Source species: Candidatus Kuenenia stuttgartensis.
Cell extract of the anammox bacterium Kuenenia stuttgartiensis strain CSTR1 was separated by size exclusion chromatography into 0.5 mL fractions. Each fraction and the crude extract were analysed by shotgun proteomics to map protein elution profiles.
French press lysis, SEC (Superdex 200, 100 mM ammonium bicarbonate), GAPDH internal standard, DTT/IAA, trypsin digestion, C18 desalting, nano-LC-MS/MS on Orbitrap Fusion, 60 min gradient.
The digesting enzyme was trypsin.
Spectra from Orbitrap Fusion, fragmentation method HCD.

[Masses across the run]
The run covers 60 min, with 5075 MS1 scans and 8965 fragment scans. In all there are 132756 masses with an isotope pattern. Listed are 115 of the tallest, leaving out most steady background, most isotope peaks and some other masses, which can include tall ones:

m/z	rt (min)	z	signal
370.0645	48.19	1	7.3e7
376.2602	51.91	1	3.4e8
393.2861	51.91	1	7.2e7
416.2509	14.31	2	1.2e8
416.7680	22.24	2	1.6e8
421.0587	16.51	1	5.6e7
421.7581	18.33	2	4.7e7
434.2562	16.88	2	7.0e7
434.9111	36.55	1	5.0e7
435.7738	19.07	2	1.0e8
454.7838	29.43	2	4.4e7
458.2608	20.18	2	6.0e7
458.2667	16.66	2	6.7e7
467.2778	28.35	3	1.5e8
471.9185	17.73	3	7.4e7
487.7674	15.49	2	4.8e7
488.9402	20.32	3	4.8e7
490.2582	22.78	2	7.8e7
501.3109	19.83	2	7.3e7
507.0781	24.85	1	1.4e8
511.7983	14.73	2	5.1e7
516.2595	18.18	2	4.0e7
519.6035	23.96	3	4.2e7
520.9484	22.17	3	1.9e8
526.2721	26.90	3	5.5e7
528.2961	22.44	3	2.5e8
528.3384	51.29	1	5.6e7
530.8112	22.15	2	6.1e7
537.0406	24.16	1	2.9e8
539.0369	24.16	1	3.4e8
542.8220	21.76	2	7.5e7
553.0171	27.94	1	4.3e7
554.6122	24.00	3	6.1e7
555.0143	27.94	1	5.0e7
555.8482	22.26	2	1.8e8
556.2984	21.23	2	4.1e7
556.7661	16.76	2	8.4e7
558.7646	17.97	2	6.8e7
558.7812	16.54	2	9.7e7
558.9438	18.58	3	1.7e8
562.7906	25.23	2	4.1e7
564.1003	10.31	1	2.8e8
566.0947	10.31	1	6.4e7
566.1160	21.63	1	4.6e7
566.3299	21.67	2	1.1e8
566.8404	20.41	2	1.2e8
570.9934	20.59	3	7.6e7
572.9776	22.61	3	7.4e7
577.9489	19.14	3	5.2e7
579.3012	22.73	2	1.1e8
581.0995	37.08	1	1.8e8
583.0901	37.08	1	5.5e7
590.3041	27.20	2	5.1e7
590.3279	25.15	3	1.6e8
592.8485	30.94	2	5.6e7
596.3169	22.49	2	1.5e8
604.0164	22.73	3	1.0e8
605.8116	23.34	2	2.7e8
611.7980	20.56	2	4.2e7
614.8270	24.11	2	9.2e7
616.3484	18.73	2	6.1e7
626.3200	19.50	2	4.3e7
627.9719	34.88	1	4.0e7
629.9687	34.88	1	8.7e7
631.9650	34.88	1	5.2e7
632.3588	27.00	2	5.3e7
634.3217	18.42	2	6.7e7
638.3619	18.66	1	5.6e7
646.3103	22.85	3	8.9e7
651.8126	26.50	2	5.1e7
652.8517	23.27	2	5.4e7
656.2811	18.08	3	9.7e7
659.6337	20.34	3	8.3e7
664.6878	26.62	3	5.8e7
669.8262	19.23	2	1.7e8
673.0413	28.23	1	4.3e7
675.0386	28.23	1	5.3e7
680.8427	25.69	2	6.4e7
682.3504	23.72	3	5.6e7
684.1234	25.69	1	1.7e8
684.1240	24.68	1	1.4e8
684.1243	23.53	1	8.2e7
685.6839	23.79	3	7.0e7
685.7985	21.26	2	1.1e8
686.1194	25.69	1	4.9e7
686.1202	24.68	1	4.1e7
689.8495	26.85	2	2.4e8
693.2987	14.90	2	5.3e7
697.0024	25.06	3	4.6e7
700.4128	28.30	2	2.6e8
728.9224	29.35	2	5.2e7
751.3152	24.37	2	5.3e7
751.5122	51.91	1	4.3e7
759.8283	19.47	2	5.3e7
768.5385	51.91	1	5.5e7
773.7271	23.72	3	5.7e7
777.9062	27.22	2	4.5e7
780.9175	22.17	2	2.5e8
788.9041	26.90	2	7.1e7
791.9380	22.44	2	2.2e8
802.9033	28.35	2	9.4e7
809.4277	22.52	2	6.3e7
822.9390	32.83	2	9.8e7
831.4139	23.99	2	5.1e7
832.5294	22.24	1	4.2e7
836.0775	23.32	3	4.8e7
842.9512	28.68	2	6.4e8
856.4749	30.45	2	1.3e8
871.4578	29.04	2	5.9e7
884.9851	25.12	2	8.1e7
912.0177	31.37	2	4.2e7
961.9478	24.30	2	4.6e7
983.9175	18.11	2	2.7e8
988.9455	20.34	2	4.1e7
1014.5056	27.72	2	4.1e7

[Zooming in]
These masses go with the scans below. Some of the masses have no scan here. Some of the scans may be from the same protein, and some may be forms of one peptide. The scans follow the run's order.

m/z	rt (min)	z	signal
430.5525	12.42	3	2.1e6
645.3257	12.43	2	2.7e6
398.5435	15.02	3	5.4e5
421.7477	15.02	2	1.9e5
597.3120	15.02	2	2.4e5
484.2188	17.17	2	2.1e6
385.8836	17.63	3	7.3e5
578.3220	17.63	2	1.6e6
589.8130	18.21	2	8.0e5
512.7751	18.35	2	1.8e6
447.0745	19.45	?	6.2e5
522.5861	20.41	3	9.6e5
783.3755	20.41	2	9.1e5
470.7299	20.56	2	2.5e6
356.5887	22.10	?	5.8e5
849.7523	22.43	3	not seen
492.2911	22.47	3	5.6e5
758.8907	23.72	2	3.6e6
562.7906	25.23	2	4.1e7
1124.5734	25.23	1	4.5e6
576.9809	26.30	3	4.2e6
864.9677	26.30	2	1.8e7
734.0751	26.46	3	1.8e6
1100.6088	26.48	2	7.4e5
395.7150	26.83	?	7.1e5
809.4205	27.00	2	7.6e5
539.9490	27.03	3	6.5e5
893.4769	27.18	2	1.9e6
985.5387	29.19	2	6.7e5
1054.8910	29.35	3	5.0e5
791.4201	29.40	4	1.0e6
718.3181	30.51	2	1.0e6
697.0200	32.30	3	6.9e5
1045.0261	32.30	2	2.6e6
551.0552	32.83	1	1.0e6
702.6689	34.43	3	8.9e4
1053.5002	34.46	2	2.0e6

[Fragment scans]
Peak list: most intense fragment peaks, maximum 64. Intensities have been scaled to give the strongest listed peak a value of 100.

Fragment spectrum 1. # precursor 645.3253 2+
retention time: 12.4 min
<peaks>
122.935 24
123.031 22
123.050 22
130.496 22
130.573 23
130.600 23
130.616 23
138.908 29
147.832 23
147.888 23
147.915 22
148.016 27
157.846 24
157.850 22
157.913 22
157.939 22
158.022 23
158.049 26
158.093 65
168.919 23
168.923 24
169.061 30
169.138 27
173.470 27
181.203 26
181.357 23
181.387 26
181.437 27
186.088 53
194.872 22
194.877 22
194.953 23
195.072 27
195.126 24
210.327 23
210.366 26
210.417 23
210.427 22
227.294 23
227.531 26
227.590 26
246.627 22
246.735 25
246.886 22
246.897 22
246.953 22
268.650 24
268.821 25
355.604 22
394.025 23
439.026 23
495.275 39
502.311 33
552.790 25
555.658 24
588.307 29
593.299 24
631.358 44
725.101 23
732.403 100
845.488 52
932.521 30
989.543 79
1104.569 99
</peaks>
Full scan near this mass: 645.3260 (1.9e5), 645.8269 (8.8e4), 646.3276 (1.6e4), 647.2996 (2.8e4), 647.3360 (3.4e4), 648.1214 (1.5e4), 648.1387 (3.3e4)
Peak identities:
y4 502.311
y5 631.358
y6 732.403
y7 845.488
y8 932.521
y9 989.543
y9++ 495.275
y10 1104.569
y10++ 552.790
y11++ 588.307
b2 186.088
b2-NH3 169.061
a2 158.093
Peptide candidates:
  NADGSLTEAQKR: very high, 99%
Protein: Hydrazine synthase subunit gamma (kuste2860, Q1Q0T3, Kuenenia stuttgartiensis)

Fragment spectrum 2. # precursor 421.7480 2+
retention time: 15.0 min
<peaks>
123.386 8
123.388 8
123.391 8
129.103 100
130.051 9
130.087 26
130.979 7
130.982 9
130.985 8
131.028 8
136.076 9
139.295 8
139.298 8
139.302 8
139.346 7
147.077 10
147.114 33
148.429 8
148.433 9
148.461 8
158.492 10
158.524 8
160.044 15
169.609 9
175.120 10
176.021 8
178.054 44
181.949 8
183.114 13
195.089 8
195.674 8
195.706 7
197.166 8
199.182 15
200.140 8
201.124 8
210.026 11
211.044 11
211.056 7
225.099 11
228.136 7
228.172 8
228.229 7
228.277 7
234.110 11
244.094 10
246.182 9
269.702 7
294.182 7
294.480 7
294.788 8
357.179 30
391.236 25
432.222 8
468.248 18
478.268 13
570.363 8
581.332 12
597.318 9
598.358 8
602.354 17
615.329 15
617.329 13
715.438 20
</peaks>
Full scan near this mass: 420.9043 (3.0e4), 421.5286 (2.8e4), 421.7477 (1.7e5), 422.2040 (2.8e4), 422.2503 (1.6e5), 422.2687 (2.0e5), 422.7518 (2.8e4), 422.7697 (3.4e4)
Peak identities:
y1 147.114
y2 294.182
y3 391.236
y4 478.268
y5 615.329
b2 228.172
y1-H2O 129.103
y1-NH3 130.087
y5-H2O 597.318
Peptide candidates:
  VKHSPFK: very high, 98%
Protein: Hydrazine synthase subunit gamma (kuste2860, Q1Q0T3, Kuenenia stuttgartiensis)

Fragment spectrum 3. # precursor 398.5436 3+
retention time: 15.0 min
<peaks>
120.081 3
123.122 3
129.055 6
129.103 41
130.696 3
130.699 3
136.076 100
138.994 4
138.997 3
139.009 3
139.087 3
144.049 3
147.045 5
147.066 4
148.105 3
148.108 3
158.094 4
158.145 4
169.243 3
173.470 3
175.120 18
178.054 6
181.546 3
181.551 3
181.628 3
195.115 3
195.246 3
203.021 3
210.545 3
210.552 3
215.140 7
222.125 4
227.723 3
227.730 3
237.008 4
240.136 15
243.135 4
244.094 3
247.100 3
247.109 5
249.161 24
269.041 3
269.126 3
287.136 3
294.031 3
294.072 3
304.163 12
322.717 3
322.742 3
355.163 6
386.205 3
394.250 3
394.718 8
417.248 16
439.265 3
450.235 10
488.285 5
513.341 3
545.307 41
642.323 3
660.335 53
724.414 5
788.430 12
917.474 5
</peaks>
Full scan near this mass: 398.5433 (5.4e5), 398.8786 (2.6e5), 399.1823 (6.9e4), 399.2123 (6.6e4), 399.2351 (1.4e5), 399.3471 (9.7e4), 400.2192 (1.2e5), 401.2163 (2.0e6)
Peak identities:
y1 175.120
y2 304.163
y3 417.248
y4 488.285
y5 545.307
y6 660.335
y7 788.430
y7++ 394.718
y8 917.474
y1-NH3 158.094
y2-NH3 287.136
y6-H2O 642.323
y7-NH3++ 386.205
y8-H2O++ 450.235
a2 249.161
IE-CO internal 215.140
IE internal 243.135
DGA internal 244.094
immonium Y 136.076
Peptide candidates:
  YIEKDGALER: very high, 99%
Protein: Chaperone protein ClpB (clpC, Q1Q1E8, Kuenenia stuttgartiensis)

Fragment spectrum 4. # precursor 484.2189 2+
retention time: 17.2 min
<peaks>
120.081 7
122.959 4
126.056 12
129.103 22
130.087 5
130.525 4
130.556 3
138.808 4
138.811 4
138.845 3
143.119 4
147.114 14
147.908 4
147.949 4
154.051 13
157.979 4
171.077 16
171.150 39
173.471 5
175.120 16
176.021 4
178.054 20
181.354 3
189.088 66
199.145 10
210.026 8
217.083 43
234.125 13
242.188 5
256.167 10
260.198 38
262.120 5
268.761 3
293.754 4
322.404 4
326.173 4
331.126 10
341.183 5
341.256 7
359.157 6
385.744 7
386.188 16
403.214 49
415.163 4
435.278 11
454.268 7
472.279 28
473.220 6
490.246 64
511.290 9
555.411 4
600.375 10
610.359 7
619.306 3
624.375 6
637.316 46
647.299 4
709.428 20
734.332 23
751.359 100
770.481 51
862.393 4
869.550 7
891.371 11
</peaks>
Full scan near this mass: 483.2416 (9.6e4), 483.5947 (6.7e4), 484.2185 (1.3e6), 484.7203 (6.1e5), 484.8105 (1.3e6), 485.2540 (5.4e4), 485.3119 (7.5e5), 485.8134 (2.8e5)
Peak identities:
y1 175.120
y3 403.214
y4 490.246
y5 637.316
y6 751.359
b2 217.083
b3 331.126
y3-NH3 386.188
y4-NH3 473.220
y5-H2O 619.306
y6-NH3 734.332
y7-H2O 862.393
a2 189.088
NF-CO internal 234.125
NF internal 262.120
immonium F 120.081
Peptide candidates:
  SENFSPMR: very high, 99%
Protein: Hydrazine synthase subunit gamma (kuste2860, Q1Q0T3, Kuenenia stuttgartiensis)

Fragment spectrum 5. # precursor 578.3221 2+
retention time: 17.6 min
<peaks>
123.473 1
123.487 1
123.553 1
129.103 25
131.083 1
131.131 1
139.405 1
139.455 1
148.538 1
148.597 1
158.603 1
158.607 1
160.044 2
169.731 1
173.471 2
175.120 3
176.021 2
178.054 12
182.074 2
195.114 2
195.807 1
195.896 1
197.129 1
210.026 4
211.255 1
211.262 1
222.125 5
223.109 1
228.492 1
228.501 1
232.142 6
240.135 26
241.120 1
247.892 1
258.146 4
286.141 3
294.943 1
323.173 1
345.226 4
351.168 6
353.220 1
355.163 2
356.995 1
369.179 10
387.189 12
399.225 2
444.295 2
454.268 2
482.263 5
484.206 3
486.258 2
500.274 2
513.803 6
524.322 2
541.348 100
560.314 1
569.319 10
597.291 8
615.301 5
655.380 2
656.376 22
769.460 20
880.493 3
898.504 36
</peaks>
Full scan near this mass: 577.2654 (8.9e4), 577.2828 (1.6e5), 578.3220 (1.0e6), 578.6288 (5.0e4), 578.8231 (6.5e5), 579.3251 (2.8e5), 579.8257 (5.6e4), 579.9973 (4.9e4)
Peak identities:
y1 175.120
y2 232.142
y3 345.226
y4 444.295
y5 541.348
y6 656.376
y7 769.460
y8 898.504
y9++ 513.803
b2 258.146
b3 387.189
b4 500.274
b5 615.301
y5-NH3 524.322
y8-H2O 880.493
b2-H2O 240.135
b2-NH3 241.120
b3-H2O 369.179
b4-H2O 482.263
b5-H2O 597.291
precursor-H2O++ 569.319
PV internal 197.129
KELD internal 486.258
Peptide candidates:
  EKELDPVIGR: very high, 99%
Protein: Chaperone protein ClpB (clpC, Q1Q1E8, Kuenenia stuttgartiensis)

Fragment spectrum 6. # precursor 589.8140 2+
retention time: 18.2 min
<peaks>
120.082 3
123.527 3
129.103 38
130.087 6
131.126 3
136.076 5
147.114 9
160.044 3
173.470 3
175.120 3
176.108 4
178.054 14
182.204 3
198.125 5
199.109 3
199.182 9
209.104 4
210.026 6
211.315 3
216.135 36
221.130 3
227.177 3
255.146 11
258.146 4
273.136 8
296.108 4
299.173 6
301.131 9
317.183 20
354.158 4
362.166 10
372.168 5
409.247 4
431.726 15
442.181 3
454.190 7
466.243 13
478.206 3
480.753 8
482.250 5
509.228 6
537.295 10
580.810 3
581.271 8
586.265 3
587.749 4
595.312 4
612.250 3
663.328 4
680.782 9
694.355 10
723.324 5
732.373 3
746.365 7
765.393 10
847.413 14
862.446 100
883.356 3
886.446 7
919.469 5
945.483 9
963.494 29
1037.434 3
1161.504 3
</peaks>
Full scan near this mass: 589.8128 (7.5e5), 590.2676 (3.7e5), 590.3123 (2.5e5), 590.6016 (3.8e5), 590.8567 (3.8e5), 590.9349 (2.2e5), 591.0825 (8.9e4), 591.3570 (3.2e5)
Peak identities:
y1 175.120
y4 466.243
y5 581.271
y6 694.355
y7 765.393
y8 862.446
y8++ 431.726
y9 963.494
y9++ 482.250
b2 216.135
b3 317.183
y9-H2O 945.483
y10-H2O++ 537.295
b2-H2O 198.125
b2-NH3 199.109
b3-H2O 299.173
precursor-H2O++ 580.810
immonium F 120.082
Peptide candidates:
  SKTPALDSFGR: very high, 99%
Protein: Chaperone protein ClpB (clpC, Q1Q1E8, Kuenenia stuttgartiensis)

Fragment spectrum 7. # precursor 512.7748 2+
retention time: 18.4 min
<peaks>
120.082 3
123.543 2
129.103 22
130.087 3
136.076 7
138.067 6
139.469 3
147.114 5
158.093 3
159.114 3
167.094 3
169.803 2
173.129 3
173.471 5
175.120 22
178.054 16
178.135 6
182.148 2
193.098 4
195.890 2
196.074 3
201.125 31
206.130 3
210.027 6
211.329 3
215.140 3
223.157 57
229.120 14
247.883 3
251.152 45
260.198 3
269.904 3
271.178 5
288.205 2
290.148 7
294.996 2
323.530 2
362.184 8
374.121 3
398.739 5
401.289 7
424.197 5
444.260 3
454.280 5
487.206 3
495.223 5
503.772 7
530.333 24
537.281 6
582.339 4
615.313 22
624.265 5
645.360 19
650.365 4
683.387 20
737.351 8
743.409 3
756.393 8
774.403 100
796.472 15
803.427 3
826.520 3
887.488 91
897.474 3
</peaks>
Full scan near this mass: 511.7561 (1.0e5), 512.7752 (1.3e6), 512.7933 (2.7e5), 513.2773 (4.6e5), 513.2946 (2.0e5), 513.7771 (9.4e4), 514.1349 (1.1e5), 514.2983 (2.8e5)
Peak identities:
y1 175.120
y2 288.205
y3 401.289
y4 530.333
y5 645.360
y6 774.403
y7 887.488
b2 251.152
b4 495.223
b5 624.265
b6 737.351
y1-NH3 158.093
y2-NH3 271.178
y6-H2O 756.393
b3-H2O 362.184
a2 223.157
precursor-H2O++ 503.772
EDE internal 374.121
LEDE internal 487.206
Peptide candidates:
  HLEDEIIR: very high, 99%
Protein: Chaperone protein ClpB (clpC, Q1Q1E8, Kuenenia stuttgartiensis)

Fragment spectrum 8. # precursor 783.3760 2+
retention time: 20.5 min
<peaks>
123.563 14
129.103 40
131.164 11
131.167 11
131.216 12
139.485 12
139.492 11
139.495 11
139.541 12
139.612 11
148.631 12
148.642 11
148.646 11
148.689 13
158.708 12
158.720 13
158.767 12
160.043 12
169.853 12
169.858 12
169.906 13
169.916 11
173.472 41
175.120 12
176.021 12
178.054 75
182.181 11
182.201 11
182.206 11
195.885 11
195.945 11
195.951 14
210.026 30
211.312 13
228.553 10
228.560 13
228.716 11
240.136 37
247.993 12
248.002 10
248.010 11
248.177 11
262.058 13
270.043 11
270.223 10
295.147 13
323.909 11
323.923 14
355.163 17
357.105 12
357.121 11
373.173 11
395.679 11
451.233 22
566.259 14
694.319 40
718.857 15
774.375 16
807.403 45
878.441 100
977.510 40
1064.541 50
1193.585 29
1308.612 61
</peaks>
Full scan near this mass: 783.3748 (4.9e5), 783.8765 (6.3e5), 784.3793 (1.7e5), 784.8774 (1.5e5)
Peak identities:
y1 175.120
y3 451.233
y4 566.259
y5 694.319
y6 807.403
y7 878.441
y8 977.510
y9 1064.541
y10 1193.585
y11 1308.612
y12++ 718.857
b3 373.173
b2-H2O 240.136
b3-H2O 355.163
precursor-H2O++ 774.375
Peptide candidates:
  EKDESVAIQDFER: very high, 99%
Protein: Chaperone protein ClpB (clpC, Q1Q1E8, Kuenenia stuttgartiensis)

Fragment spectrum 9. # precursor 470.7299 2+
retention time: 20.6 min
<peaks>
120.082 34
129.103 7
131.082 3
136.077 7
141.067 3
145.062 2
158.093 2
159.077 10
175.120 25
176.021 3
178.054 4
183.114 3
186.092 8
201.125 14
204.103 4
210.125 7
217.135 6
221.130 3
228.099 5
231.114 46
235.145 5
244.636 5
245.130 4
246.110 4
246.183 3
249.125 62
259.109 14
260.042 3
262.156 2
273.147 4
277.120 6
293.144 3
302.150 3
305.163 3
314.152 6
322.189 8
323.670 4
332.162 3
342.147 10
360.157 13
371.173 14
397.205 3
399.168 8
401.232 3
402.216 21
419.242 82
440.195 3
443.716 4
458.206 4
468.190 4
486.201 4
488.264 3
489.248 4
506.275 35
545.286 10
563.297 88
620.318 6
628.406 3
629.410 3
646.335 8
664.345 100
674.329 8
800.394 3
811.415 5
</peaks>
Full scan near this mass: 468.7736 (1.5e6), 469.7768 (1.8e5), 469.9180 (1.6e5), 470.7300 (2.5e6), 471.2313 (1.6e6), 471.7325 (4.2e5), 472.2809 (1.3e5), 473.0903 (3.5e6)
Peak identities:
y1 175.120
y2 322.189
y3 419.242
y4 506.275
y5 563.297
y6 664.345
y7 811.415
b2 277.120
y1-NH3 158.093
y2-NH3 305.163
y3-H2O 401.232
y3-NH3 402.216
y4-H2O 488.264
y4-NH3 489.248
y4-H2O++ 244.636
y4-NH3++ 245.130
y5-H2O 545.286
y5-H2O++ 273.147
y6-H2O 646.335
y6-H2O++ 323.670
y7-H2O++ 397.205
b2-H2O 259.109
b3-H2O 360.157
a2 249.125
TG-CO internal 131.082
TG-H2O internal 141.067
GS internal 145.062
TG internal 159.077
TGS-H2O internal 228.099
TGS internal 246.110
SPF-H2O internal 314.152
SPF internal 332.162
immonium F 120.082
Peptide candidates:
  EFTGSPFR: very high, 99%
Protein: Hydrazine synthase subunit gamma (kuste2860, Q1Q0T3, Kuenenia stuttgartiensis)

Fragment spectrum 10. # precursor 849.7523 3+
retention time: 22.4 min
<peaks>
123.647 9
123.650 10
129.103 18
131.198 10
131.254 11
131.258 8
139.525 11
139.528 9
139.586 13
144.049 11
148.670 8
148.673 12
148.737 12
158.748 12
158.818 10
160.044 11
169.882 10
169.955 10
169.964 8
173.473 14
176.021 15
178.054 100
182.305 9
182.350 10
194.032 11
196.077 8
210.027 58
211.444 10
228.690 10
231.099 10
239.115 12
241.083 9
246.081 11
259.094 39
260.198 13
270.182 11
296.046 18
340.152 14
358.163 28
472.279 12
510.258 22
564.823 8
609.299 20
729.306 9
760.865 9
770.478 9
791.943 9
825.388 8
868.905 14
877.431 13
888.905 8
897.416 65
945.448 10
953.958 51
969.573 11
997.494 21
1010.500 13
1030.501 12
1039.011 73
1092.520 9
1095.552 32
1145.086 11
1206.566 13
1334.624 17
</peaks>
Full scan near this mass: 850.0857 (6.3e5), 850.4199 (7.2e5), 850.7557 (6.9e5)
Peak identities:
y7 877.431
y9 1092.520
y10 1206.566
y11 1334.624
y13++ 760.865
y14++ 825.388
y15++ 868.905
y16++ 897.416
y17++ 953.958
y18++ 1010.500
y19++ 1039.011
y20++ 1095.552
y21++ 1145.086
b2 259.094
b3 358.163
y1-H2O 129.103
y16-NH3++ 888.905
y17-NH3++ 945.448
y19-NH3++ 1030.501
b2-H2O 241.083
b3-H2O 340.152
b5-H2O 510.258
a2 231.099
VIG internal 270.182
Peptide candidates:
  EEVIGLLGSESVQNSQSQEKEEK: very high, 99%
Protein: Chaperone protein ClpB (clpC, Q1Q1E8, Kuenenia stuttgartiensis)

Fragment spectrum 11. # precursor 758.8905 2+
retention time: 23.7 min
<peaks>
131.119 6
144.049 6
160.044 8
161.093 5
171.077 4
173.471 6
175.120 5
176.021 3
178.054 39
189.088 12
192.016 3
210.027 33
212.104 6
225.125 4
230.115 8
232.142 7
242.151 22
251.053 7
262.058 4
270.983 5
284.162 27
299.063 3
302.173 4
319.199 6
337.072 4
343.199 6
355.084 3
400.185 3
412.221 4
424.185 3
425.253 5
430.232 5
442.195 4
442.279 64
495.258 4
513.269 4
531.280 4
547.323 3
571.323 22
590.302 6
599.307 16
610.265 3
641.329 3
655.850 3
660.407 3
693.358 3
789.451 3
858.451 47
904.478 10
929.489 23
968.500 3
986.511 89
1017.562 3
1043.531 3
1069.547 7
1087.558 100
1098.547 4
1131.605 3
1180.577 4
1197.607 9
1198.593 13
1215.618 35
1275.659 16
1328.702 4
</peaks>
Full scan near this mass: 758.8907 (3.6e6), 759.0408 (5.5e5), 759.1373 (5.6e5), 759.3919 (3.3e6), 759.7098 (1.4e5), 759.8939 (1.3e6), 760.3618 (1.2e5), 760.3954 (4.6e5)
Peak identities:
y1 175.120
y2 232.142
y4 442.279
y5 571.323
y7 858.451
y8 929.489
y9 986.511
y10 1087.558
y11 1215.618
y12 1328.702
b2 189.088
b3 302.173
b4 430.232
b5 531.280
y4-NH3 425.253
y9-H2O 968.500
y10-H2O 1069.547
y11-H2O 1197.607
y11-NH3 1198.593
y11-H2O++ 599.307
y12-H2O++ 655.850
b2-H2O 171.077
b3-H2O 284.162
b4-H2O 412.221
b5-H2O 513.269
b7-H2O 641.329
a2 161.093
QT-H2O internal 212.104
QT internal 230.115
IQ internal 242.151
TIQ internal 343.199
Peptide candidates:
  STIQTGATWEPLGR: very high, 99%
Protein: Hydrazine synthase subunit gamma (kuste2860, Q1Q0T3, Kuenenia stuttgartiensis)

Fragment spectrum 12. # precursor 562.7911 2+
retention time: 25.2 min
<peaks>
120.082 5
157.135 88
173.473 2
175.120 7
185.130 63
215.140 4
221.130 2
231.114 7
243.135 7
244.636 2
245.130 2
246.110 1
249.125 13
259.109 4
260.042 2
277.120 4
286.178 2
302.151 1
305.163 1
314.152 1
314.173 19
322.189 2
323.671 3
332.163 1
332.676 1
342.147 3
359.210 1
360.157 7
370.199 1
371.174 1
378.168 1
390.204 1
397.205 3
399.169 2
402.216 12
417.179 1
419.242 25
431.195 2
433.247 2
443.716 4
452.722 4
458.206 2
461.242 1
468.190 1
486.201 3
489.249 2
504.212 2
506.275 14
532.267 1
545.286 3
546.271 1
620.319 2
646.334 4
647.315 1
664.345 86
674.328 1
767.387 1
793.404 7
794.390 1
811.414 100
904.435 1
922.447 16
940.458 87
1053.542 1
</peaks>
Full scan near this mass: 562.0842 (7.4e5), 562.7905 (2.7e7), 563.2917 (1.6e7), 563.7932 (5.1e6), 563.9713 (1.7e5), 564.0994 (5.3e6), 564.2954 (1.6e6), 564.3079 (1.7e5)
Compared with scan 9, the neutral mass is about 184.12 Da heavier. Shared peaks include scan 9's y1, y2, y3, y4, y6 and y7. Shifted by that mass: scan 9's b2 to 461.242 (b4 here).
Peak identities:
y1 175.120
y2 322.189
y3 419.242
y4 506.275
y6 664.345
y6++ 332.676
y7 811.414
y8 940.458
y9 1053.542
b2 185.130
b3 314.173
b4 461.242
y2-NH3 305.163
y3-NH3 402.216
y4-NH3 489.249
y5-H2O 545.286
y5-NH3 546.271
y6-H2O 646.334
y6-NH3 647.315
y6-H2O++ 323.671
y7-H2O 793.404
y7-NH3 794.390
y7-H2O++ 397.205
y8-H2O 922.447
a2 157.135
a3 286.178
a4 433.247
LE-CO internal 215.140
FT-CO internal 221.130
FT-H2O internal 231.114
LE internal 243.135
PF internal 245.130
TGS internal 246.110
FT internal 249.125
EF-H2O internal 259.109
EF internal 277.120
SPF-H2O internal 314.152
SPF internal 332.163
EFT-H2O internal 360.157
EFT internal 378.168
LEF internal 390.204
immonium F 120.082
Peptide candidates:
  ALEFTGSPFR: very high, 99%
Protein: Hydrazine synthase subunit gamma (kuste2860, Q1Q0T3, Kuenenia stuttgartiensis)

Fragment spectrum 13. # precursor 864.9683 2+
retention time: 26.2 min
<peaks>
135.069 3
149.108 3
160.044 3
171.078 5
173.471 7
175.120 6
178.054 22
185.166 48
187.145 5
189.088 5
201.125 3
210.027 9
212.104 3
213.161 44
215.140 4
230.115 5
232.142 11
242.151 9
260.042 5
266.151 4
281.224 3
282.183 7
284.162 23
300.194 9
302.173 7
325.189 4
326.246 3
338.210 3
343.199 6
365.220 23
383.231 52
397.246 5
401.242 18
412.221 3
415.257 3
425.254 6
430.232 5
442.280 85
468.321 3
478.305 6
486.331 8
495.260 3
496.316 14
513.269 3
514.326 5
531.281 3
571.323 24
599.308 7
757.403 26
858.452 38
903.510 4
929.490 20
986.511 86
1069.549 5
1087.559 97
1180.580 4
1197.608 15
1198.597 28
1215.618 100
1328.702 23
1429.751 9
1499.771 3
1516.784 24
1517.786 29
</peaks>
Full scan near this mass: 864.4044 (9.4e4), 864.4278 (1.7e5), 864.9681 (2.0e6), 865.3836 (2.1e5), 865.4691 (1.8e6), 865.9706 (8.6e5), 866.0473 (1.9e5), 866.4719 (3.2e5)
Compared with scan 11, this peptide measures about 212.16 Da heavier. The peaks in common include that scan's y4, y5, y7, y8, y9, y10, y11 and y12. Shifted by that mass: scan 11's b2 to 401.242 (b4 here), b3 to 514.326 (b5 here).
Peak identities:
y1 175.120
y2 232.142
y4 442.280
y5 571.323
y6 757.403
y7 858.452
y8 929.490
y9 986.511
y10 1087.559
y11 1215.618
y12 1328.702
y13 1429.751
y14 1516.784
b2 213.161
b3 300.194
b4 401.242
b5 514.326
y4-NH3 425.254
y10-H2O 1069.549
y11-H2O 1197.608
y11-NH3 1198.597
y11-H2O++ 599.308
y14-NH3 1499.771
b3-H2O 282.183
b4-H2O 383.231
b5-H2O 496.316
a2 185.166
a5 486.331
ST-H2O internal 171.078
TI-CO internal 187.145
ST internal 189.088
IS internal 201.125
QT-H2O internal 212.104
TI internal 215.140
QT internal 230.115
IQ internal 242.151
IST-H2O internal 284.162
IST internal 302.173
TIQ-H2O internal 325.189
TIQ internal 343.199
ISTI internal 415.257
STIQ internal 430.232
y14 isotope 1517.786
Peptide candidates:
  VISTIQTGATWEPLGR: very high, 99%
Protein: Hydrazine synthase subunit gamma (kuste2860, Q1Q0T3, Kuenenia stuttgartiensis)

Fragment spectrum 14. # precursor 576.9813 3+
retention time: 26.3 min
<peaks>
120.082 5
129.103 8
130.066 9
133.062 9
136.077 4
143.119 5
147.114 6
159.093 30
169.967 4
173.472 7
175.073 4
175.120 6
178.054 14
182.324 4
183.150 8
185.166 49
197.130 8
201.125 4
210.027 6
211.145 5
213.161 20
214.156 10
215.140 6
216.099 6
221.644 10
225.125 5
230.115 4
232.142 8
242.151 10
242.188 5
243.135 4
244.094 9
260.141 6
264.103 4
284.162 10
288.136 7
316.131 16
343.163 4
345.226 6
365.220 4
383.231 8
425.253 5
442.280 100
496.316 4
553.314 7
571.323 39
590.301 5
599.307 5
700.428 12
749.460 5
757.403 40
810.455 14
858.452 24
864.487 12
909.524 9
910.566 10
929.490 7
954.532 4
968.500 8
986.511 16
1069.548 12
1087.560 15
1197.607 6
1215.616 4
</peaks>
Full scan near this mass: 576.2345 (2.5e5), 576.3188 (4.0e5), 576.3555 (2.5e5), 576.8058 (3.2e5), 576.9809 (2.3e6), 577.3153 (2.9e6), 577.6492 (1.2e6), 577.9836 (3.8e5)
Same neutral mass as scan 13, at another charge and at about the same time. Shared peaks include that scan's y4, y5, y6, y7, y8, y9, y10 and y11.
Peak identities:
y1 175.120
y2 232.142
y3 345.226
y4 442.280
y4++ 221.644
y5 571.323
y6 757.403
y7 858.452
y8 929.490
y9 986.511
y10 1087.560
y11 1215.616
b2 213.161
y4-NH3 425.253
y5-H2O 553.314
y9-H2O 968.500
y10-H2O 1069.548
y11-H2O 1197.607
y11-H2O++ 599.307
b4-H2O 383.231
b5-H2O 496.316
b10-H2O 954.532
a2 185.166
PL-CO internal 183.150
TI-H2O internal 197.130
IS internal 201.125
PL internal 211.145
IQ-CO internal 214.156
TI internal 215.140
QT internal 230.115
IQ internal 242.151
TW-CO internal 260.141
TW internal 288.136
WE internal 316.131
immonium W 159.093
Peptide candidates:
  VISTIQTGATWEPLGR: very high, 99%
Protein: Hydrazine synthase subunit gamma (kuste2860, Q1Q0T3, Kuenenia stuttgartiensis)

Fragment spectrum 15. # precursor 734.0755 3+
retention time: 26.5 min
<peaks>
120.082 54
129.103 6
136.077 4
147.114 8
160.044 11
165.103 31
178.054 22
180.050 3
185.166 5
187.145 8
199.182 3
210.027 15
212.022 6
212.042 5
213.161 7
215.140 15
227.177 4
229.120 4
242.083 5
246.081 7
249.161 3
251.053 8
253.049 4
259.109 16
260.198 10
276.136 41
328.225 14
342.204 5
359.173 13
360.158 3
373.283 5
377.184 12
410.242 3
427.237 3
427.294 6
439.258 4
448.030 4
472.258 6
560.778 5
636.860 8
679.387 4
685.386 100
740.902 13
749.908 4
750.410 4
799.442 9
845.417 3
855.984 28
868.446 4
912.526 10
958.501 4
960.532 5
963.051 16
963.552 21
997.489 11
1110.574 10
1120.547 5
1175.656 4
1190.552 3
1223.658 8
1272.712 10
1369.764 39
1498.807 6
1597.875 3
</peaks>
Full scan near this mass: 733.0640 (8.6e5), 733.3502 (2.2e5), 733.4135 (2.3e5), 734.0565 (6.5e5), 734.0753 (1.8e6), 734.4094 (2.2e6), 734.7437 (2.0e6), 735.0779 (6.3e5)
Peak identities:
y1 147.114
y2 260.198
y3 373.283
y3++ 187.145
y8 960.532
y10 1175.656
y11 1272.712
y11++ 636.860
y12 1369.764
y12++ 685.386
y14 1597.875
y14++ 799.442
y15++ 855.984
y16++ 912.526
y17++ 963.051
b2 276.136
b3 377.184
y1-H2O 129.103
b2-NH3 259.109
b3-H2O 359.173
b3-NH3 360.158
b4-H2O 472.258
IV-CO internal 185.166
II-CO internal 199.182
IV internal 213.161
TI internal 215.140
II internal 227.177
VE internal 229.120
TII internal 328.225
IVE internal 342.204
PPSK internal 410.242
TIIV internal 427.294
IVEP internal 439.258
immonium F 120.082
y17++ isotope 963.552
Peptide candidates:
  FQTIIVEPPSKEETVEILK: very high, 99%
Protein: Chaperone protein ClpB (clpC, Q1Q1E8, Kuenenia stuttgartiensis)

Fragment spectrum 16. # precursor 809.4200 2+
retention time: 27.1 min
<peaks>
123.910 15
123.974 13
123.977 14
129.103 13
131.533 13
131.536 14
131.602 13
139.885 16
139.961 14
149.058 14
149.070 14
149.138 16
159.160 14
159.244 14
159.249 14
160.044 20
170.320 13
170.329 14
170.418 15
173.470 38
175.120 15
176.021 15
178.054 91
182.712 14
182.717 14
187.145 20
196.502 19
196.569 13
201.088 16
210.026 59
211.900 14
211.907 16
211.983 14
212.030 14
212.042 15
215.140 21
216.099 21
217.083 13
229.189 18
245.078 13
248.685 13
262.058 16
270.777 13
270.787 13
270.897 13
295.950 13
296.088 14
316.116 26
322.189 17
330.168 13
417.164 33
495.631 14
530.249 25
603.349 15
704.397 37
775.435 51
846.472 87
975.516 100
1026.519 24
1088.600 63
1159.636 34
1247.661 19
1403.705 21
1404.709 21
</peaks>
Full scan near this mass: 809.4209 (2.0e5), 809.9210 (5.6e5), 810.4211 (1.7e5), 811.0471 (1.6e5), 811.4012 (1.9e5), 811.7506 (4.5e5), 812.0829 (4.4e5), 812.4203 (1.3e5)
Peak identities:
y1 175.120
y5 603.349
y6 704.397
y7 775.435
y8 846.472
y9 975.516
y10 1088.600
y11 1159.636
y13 1403.705
b2 215.140
b3 330.168
b5 530.249
a2 187.145
DEA internal 316.116
TDEA internal 417.164
y13 isotope 1404.709
Peptide candidates:
  ITDEALEAATELSVR: very high, 99%
Protein: Chaperone protein ClpB (clpC, Q1Q1E8, Kuenenia stuttgartiensis)

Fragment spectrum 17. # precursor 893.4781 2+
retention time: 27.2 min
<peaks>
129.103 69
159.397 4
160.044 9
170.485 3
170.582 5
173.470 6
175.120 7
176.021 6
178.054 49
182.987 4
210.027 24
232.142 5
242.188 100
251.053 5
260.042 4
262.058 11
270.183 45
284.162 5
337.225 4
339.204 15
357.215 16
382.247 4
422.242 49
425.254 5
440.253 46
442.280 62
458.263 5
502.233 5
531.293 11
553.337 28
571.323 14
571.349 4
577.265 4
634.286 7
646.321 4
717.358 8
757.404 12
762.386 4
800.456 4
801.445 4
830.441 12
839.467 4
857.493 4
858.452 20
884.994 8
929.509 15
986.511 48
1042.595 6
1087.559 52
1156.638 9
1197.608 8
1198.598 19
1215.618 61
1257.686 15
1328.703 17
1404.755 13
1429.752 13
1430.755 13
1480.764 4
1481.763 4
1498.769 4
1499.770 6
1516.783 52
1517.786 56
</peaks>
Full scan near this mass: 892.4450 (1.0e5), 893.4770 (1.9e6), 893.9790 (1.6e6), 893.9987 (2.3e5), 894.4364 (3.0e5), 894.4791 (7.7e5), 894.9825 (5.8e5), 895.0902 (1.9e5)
Relative to scan 14, this peptide measures about 57.02 Da heavier. Shared peaks include that scan's y2, y4, y5, y6, y7, y9, y10 and y11. Moved by the same mass: scan 14's b2 to 270.183.
Peak identities:
y1 175.120
y2 232.142
y4 442.280
y5 571.323
y6 757.404
y7 858.452
y9 986.511
y10 1087.559
y11 1215.618
y12 1328.703
y13 1429.752
y14 1516.783
b2 270.183
b3 357.215
b4 458.263
b5 571.349
b7 800.456
y4-NH3 425.254
y11-H2O 1197.608
y14-H2O 1498.769
y14-NH3 1499.770
b3-H2O 339.204
b4-H2O 440.253
b5-H2O 553.337
b8-H2O 839.467
a1 129.103
a2 242.188
y13 isotope 1430.755
y14 isotope 1517.786
Peptide candidates:
  (cam)-VISTIQTGATWEPLGR: low, 60%
  another sequence or form: low, 40%
Protein: Hydrazine synthase subunit gamma (kuste2860, Q1Q0T3, Kuenenia stuttgartiensis), if the peptide is right

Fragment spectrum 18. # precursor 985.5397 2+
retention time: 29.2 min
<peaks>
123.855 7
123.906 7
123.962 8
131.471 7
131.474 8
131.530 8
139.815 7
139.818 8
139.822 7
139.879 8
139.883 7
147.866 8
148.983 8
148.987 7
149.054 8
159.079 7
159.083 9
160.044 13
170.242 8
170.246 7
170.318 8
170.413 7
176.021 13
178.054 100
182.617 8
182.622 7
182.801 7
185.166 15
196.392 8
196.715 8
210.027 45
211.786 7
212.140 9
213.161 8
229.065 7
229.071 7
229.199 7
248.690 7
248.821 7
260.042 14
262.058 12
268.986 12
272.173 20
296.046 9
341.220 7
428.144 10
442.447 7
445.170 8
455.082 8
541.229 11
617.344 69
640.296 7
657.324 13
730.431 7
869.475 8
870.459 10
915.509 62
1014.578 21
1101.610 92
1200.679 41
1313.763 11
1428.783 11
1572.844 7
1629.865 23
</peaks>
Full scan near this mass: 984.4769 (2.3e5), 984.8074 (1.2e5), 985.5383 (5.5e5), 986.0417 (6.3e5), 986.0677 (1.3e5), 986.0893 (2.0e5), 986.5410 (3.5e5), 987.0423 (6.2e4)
Peak identities:
y2 272.173
y5 617.344
y6 730.431
y8 915.509
y9 1014.578
y10 1101.610
y11 1200.679
y12 1313.763
y13 1428.783
y15 1572.844
y16 1629.865
b2 213.161
b3 341.220
b7 657.324
b9 869.475
y17-H2O++ 870.459
b7-NH3 640.296
a2 185.166
Peptide candidates:
  IVQGGSDLVSVGQLPFTPR: very high, 99%
Protein: Chaperone protein ClpB (clpC, Q1Q1E8, Kuenenia stuttgartiensis)

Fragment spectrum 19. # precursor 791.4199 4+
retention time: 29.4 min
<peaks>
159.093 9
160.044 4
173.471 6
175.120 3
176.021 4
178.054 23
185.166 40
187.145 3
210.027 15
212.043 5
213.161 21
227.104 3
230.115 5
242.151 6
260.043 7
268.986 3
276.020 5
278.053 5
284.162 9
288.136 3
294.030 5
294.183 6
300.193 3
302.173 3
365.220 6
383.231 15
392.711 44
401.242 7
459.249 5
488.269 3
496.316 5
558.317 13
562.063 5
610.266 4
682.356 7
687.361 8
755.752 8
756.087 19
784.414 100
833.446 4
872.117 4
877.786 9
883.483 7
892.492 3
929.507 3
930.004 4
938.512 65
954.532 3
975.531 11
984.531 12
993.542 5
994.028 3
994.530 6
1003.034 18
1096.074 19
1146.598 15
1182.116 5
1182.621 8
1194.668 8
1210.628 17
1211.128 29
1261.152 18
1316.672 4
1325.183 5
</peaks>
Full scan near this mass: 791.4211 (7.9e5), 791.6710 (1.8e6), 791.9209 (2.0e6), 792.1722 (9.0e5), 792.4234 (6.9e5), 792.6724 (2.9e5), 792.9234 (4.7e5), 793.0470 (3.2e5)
Relative to scan 14, the neutral mass is about 1433.73 Da heavier. Shared peaks include scan 14's b2 and y1. Moved by the same mass, divided by the ion's charge: that scan's y4++ to 938.512 (y16++ here).
Peak identities:
y1 175.120
y3 459.249
y4 558.317
y5 687.361
y6 784.414
y6++ 392.711
y7 883.483
y8 984.531
y10 1194.668
y14++ 833.446
y16++ 938.512
y17++ 1003.034
y18++ 1096.074
y19++ 1146.598
y20++ 1182.116
y21++ 1210.628
y22++ 1261.152
y23++ 1325.183
b2 213.161
b3 300.193
b4 401.242
y16-H2O++ 929.507
y16-NH3++ 930.004
y17-H2O++ 994.028
y17-NH3++ 994.530
y23-NH3++ 1316.672
b4-H2O 383.231
b5-H2O 496.316
b10-H2O 954.532
a2 185.166
EP internal 227.104
QT internal 230.115
IQ internal 242.151
IST-H2O internal 284.162
TW internal 288.136
IST internal 302.173
PLGREE internal 682.356
immonium W 159.093
y20++ isotope 1182.621
y21++ isotope 1211.128
Peptide candidates:
  VISTIQTGATWEPLGREEPLTVPEVHFR: very high, 99%
Protein: Hydrazine synthase subunit gamma (kuste2860, Q1Q0T3, Kuenenia stuttgartiensis)

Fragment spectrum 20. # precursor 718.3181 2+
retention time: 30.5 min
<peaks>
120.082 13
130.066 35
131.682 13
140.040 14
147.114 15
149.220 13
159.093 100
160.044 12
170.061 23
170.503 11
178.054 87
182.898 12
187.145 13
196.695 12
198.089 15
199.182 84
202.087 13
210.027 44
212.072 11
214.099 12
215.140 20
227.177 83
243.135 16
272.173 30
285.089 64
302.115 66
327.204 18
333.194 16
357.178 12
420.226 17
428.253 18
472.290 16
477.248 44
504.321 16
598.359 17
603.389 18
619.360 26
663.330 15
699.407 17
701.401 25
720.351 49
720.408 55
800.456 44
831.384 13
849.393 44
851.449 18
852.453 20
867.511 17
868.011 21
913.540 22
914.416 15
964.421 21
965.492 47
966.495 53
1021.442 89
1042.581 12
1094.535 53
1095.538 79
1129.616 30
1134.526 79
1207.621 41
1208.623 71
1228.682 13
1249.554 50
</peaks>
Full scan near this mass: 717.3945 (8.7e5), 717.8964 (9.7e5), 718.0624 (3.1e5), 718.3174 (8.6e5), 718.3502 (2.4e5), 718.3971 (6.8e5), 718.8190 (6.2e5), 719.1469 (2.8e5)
Peak identities:
y1 147.114
y2 333.194
y3 420.226
y4 477.248
y5 663.330
y6 720.351
y7 849.393
y8 964.421
y9 1021.442
y10 1134.526
y11 1249.554
b2 302.115
y7-H2O 831.384
immonium W 159.093
Peptide candidates:
  WDLGDEGWGSWK: very high, 99%
Protein: Hydrazine synthase subunit gamma (kuste2860, Q1Q0T3, Kuenenia stuttgartiensis)

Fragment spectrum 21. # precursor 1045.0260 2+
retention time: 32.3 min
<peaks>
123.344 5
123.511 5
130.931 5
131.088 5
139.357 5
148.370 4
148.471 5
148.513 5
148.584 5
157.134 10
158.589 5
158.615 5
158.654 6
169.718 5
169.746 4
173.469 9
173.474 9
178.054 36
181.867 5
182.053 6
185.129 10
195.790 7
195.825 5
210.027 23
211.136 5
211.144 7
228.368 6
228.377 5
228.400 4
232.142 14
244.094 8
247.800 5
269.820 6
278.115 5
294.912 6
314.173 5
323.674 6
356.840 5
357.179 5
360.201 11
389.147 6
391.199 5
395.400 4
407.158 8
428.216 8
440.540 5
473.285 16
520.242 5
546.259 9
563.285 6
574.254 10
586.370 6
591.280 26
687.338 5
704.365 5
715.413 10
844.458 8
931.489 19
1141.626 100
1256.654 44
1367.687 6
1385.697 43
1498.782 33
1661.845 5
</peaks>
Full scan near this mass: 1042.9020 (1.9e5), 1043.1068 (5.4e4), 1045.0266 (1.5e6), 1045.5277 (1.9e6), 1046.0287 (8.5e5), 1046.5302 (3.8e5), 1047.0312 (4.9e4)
Peak identities:
y2 232.142
y3 360.201
y4 473.285
y5 586.370
y6 715.413
y7 844.458
y8 931.489
y10 1141.626
y11 1256.654
y12 1385.697
y13 1498.782
y14 1661.845
b2 185.129
b3 314.173
b4 428.216
b5 591.280
b6 704.365
y12-H2O 1367.687
b5-NH3 574.254
b6-NH3 687.338
a2 157.134
a5 563.285
PL internal 211.144
EN internal 244.094
NY internal 278.115
IEN internal 357.179
ENY-H2O internal 389.147
NYL internal 391.199
ENY internal 407.158
IENY internal 520.242
Peptide candidates:
  AIENYLEDPLSEEILQGR: very high, 99%
Protein: Chaperone protein ClpB (clpC, Q1Q1E8, Kuenenia stuttgartiensis)

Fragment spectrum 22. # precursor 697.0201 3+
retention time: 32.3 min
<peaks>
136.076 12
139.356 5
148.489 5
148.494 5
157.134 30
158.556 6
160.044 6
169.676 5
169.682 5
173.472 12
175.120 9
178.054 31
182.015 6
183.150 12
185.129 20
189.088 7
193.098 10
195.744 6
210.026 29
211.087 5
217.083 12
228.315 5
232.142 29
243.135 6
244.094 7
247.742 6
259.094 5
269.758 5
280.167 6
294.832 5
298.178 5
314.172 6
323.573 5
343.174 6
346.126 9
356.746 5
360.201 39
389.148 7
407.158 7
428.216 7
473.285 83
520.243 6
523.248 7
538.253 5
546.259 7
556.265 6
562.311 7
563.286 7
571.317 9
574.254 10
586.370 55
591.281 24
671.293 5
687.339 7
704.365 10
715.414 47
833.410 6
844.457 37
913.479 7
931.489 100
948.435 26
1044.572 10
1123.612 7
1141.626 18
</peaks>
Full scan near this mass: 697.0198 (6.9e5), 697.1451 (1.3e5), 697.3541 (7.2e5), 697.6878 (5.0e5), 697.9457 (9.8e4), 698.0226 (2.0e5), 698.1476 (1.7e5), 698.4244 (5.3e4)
Same neutral mass as scan 21, at another charge and at about the same time. Shared peaks include that scan's y2, y3, y4, y5, y6, y7, y8 and y10.
Peak identities:
y1 175.120
y2 232.142
y3 360.201
y4 473.285
y5 586.370
y6 715.414
y7 844.457
y8 931.489
y9 1044.572
y10 1141.626
y10++ 571.317
b2 185.129
b3 314.172
b4 428.216
b5 591.281
b6 704.365
b7 833.410
b8 948.435
y3-NH3 343.174
y8-H2O 913.479
y10-H2O 1123.612
y10-H2O++ 562.311
b5-NH3 574.254
b6-NH3 687.339
a2 157.134
a5 563.286
SE-CO internal 189.088
SE internal 217.083
IE internal 243.135
EN internal 244.094
EE internal 259.094
PLS-H2O internal 280.167
PLS internal 298.178
SEE internal 346.126
ENY-H2O internal 389.148
ENY internal 407.158
IENY internal 520.243
PLSEE internal 556.265
immonium Y 136.076
Peptide candidates:
  AIENYLEDPLSEEILQGR: very high, 99%
Protein: Chaperone protein ClpB (clpC, Q1Q1E8, Kuenenia stuttgartiensis)

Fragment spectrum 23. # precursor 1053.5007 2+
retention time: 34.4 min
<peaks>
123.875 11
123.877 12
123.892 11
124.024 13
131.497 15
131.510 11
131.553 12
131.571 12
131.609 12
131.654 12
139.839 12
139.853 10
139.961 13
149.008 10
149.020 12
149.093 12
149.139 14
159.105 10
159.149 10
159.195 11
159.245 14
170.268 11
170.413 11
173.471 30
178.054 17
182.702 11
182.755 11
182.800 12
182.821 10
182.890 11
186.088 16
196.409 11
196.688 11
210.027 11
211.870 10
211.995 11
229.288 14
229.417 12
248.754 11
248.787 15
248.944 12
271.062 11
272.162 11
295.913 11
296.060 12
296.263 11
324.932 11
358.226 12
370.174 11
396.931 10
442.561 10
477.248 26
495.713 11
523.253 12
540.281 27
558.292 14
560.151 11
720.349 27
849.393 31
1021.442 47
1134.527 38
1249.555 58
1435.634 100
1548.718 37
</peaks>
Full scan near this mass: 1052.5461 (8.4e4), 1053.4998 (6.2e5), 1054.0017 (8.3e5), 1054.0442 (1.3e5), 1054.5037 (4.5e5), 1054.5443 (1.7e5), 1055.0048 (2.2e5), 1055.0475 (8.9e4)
Compared with scan 20, this peptide measures about 670.37 Da heavier. The peaks in common include that scan's y4, y6, y7, y9, y10 and y11.
Peak identities:
y4 477.248
y6 720.349
y7 849.393
y9 1021.442
y10 1134.527
y11 1249.555
y12 1435.634
y13 1548.718
b2 186.088
b6 558.292
b4-H2O 370.174
b6-H2O 540.281
TGL internal 272.162
Peptide candidates:
  GQTTGLIWDLGDEGWGSWK: very high, 99%
Protein: Hydrazine synthase subunit gamma (kuste2860, Q1Q0T3, Kuenenia stuttgartiensis)

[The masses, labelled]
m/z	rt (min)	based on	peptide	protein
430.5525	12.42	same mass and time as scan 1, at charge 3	NADGSLTEAQKR	kuste2860
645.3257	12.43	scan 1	NADGSLTEAQKR	kuste2860
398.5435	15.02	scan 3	YIEKDGALER	clpC
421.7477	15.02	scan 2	VKHSPFK	kuste2860
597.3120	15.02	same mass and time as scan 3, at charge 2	YIEKDGALER	clpC
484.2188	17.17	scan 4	SENFSPMR	kuste2860
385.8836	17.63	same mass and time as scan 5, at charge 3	EKELDPVIGR	clpC
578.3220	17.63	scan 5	EKELDPVIGR	clpC
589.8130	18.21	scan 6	SKTPALDSFGR	clpC
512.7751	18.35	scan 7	HLEDEIIR	clpC
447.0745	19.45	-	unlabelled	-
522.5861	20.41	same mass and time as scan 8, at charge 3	EKDESVAIQDFER	clpC
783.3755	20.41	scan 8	EKDESVAIQDFER	clpC
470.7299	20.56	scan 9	EFTGSPFR	kuste2860
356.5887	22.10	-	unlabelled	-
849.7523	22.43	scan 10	EEVIGLLGSESVQNSQSQEKEEK	clpC
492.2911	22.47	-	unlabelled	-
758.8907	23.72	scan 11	STIQTGATWEPLGR	kuste2860
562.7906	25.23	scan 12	ALEFTGSPFR	kuste2860
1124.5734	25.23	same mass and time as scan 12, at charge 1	ALEFTGSPFR	kuste2860
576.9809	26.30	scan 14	VISTIQTGATWEPLGR	kuste2860
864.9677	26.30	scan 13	VISTIQTGATWEPLGR	kuste2860
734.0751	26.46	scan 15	FQTIIVEPPSKEETVEILK	clpC
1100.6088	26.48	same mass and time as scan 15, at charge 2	FQTIIVEPPSKEETVEILK	clpC
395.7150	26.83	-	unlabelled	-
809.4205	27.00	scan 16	ITDEALEAATELSVR	clpC
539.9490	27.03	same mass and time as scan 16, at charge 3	ITDEALEAATELSVR	clpC
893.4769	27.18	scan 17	(cam)-VISTIQTGATWEPLGR (uncertain)	kuste2860, if the peptide is right
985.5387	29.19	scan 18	IVQGGSDLVSVGQLPFTPR	clpC
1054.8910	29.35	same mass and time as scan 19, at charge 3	VISTIQTGATWEPLGREEPLTVPEVHFR	kuste2860
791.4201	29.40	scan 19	VISTIQTGATWEPLGREEPLTVPEVHFR	kuste2860
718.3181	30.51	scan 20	WDLGDEGWGSWK	kuste2860
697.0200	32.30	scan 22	AIENYLEDPLSEEILQGR	clpC
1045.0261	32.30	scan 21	AIENYLEDPLSEEILQGR	clpC
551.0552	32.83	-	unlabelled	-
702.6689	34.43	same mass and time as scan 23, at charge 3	GQTTGLIWDLGDEGWGSWK	kuste2860
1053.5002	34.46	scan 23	GQTTGLIWDLGDEGWGSWK	kuste2860

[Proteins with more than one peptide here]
- Scans 1, 2, 4, 9, 11, 12, 13, 14, 19, 20 and 23: 10 peptides of Hydrazine synthase subunit gamma (kuste2860, Q1Q0T3, Kuenenia stuttgartiensis). These scans cover residues 44-78, 110-128, 175-182 and 192-213 of its 353 residues. Scan 17 may belong here too.
- Scans 3, 5, 6, 7, 8, 10, 15, 16, 18, 21 and 22: 10 peptides of Chaperone protein ClpB (clpC, Q1Q1E8, Kuenenia stuttgartiensis). These scans cover residues 66-84, 137-159, 163-173, 181-190, 328-337, 339-357, 371-385, 420-427, 431-443 and 773-790 of its 826 residues.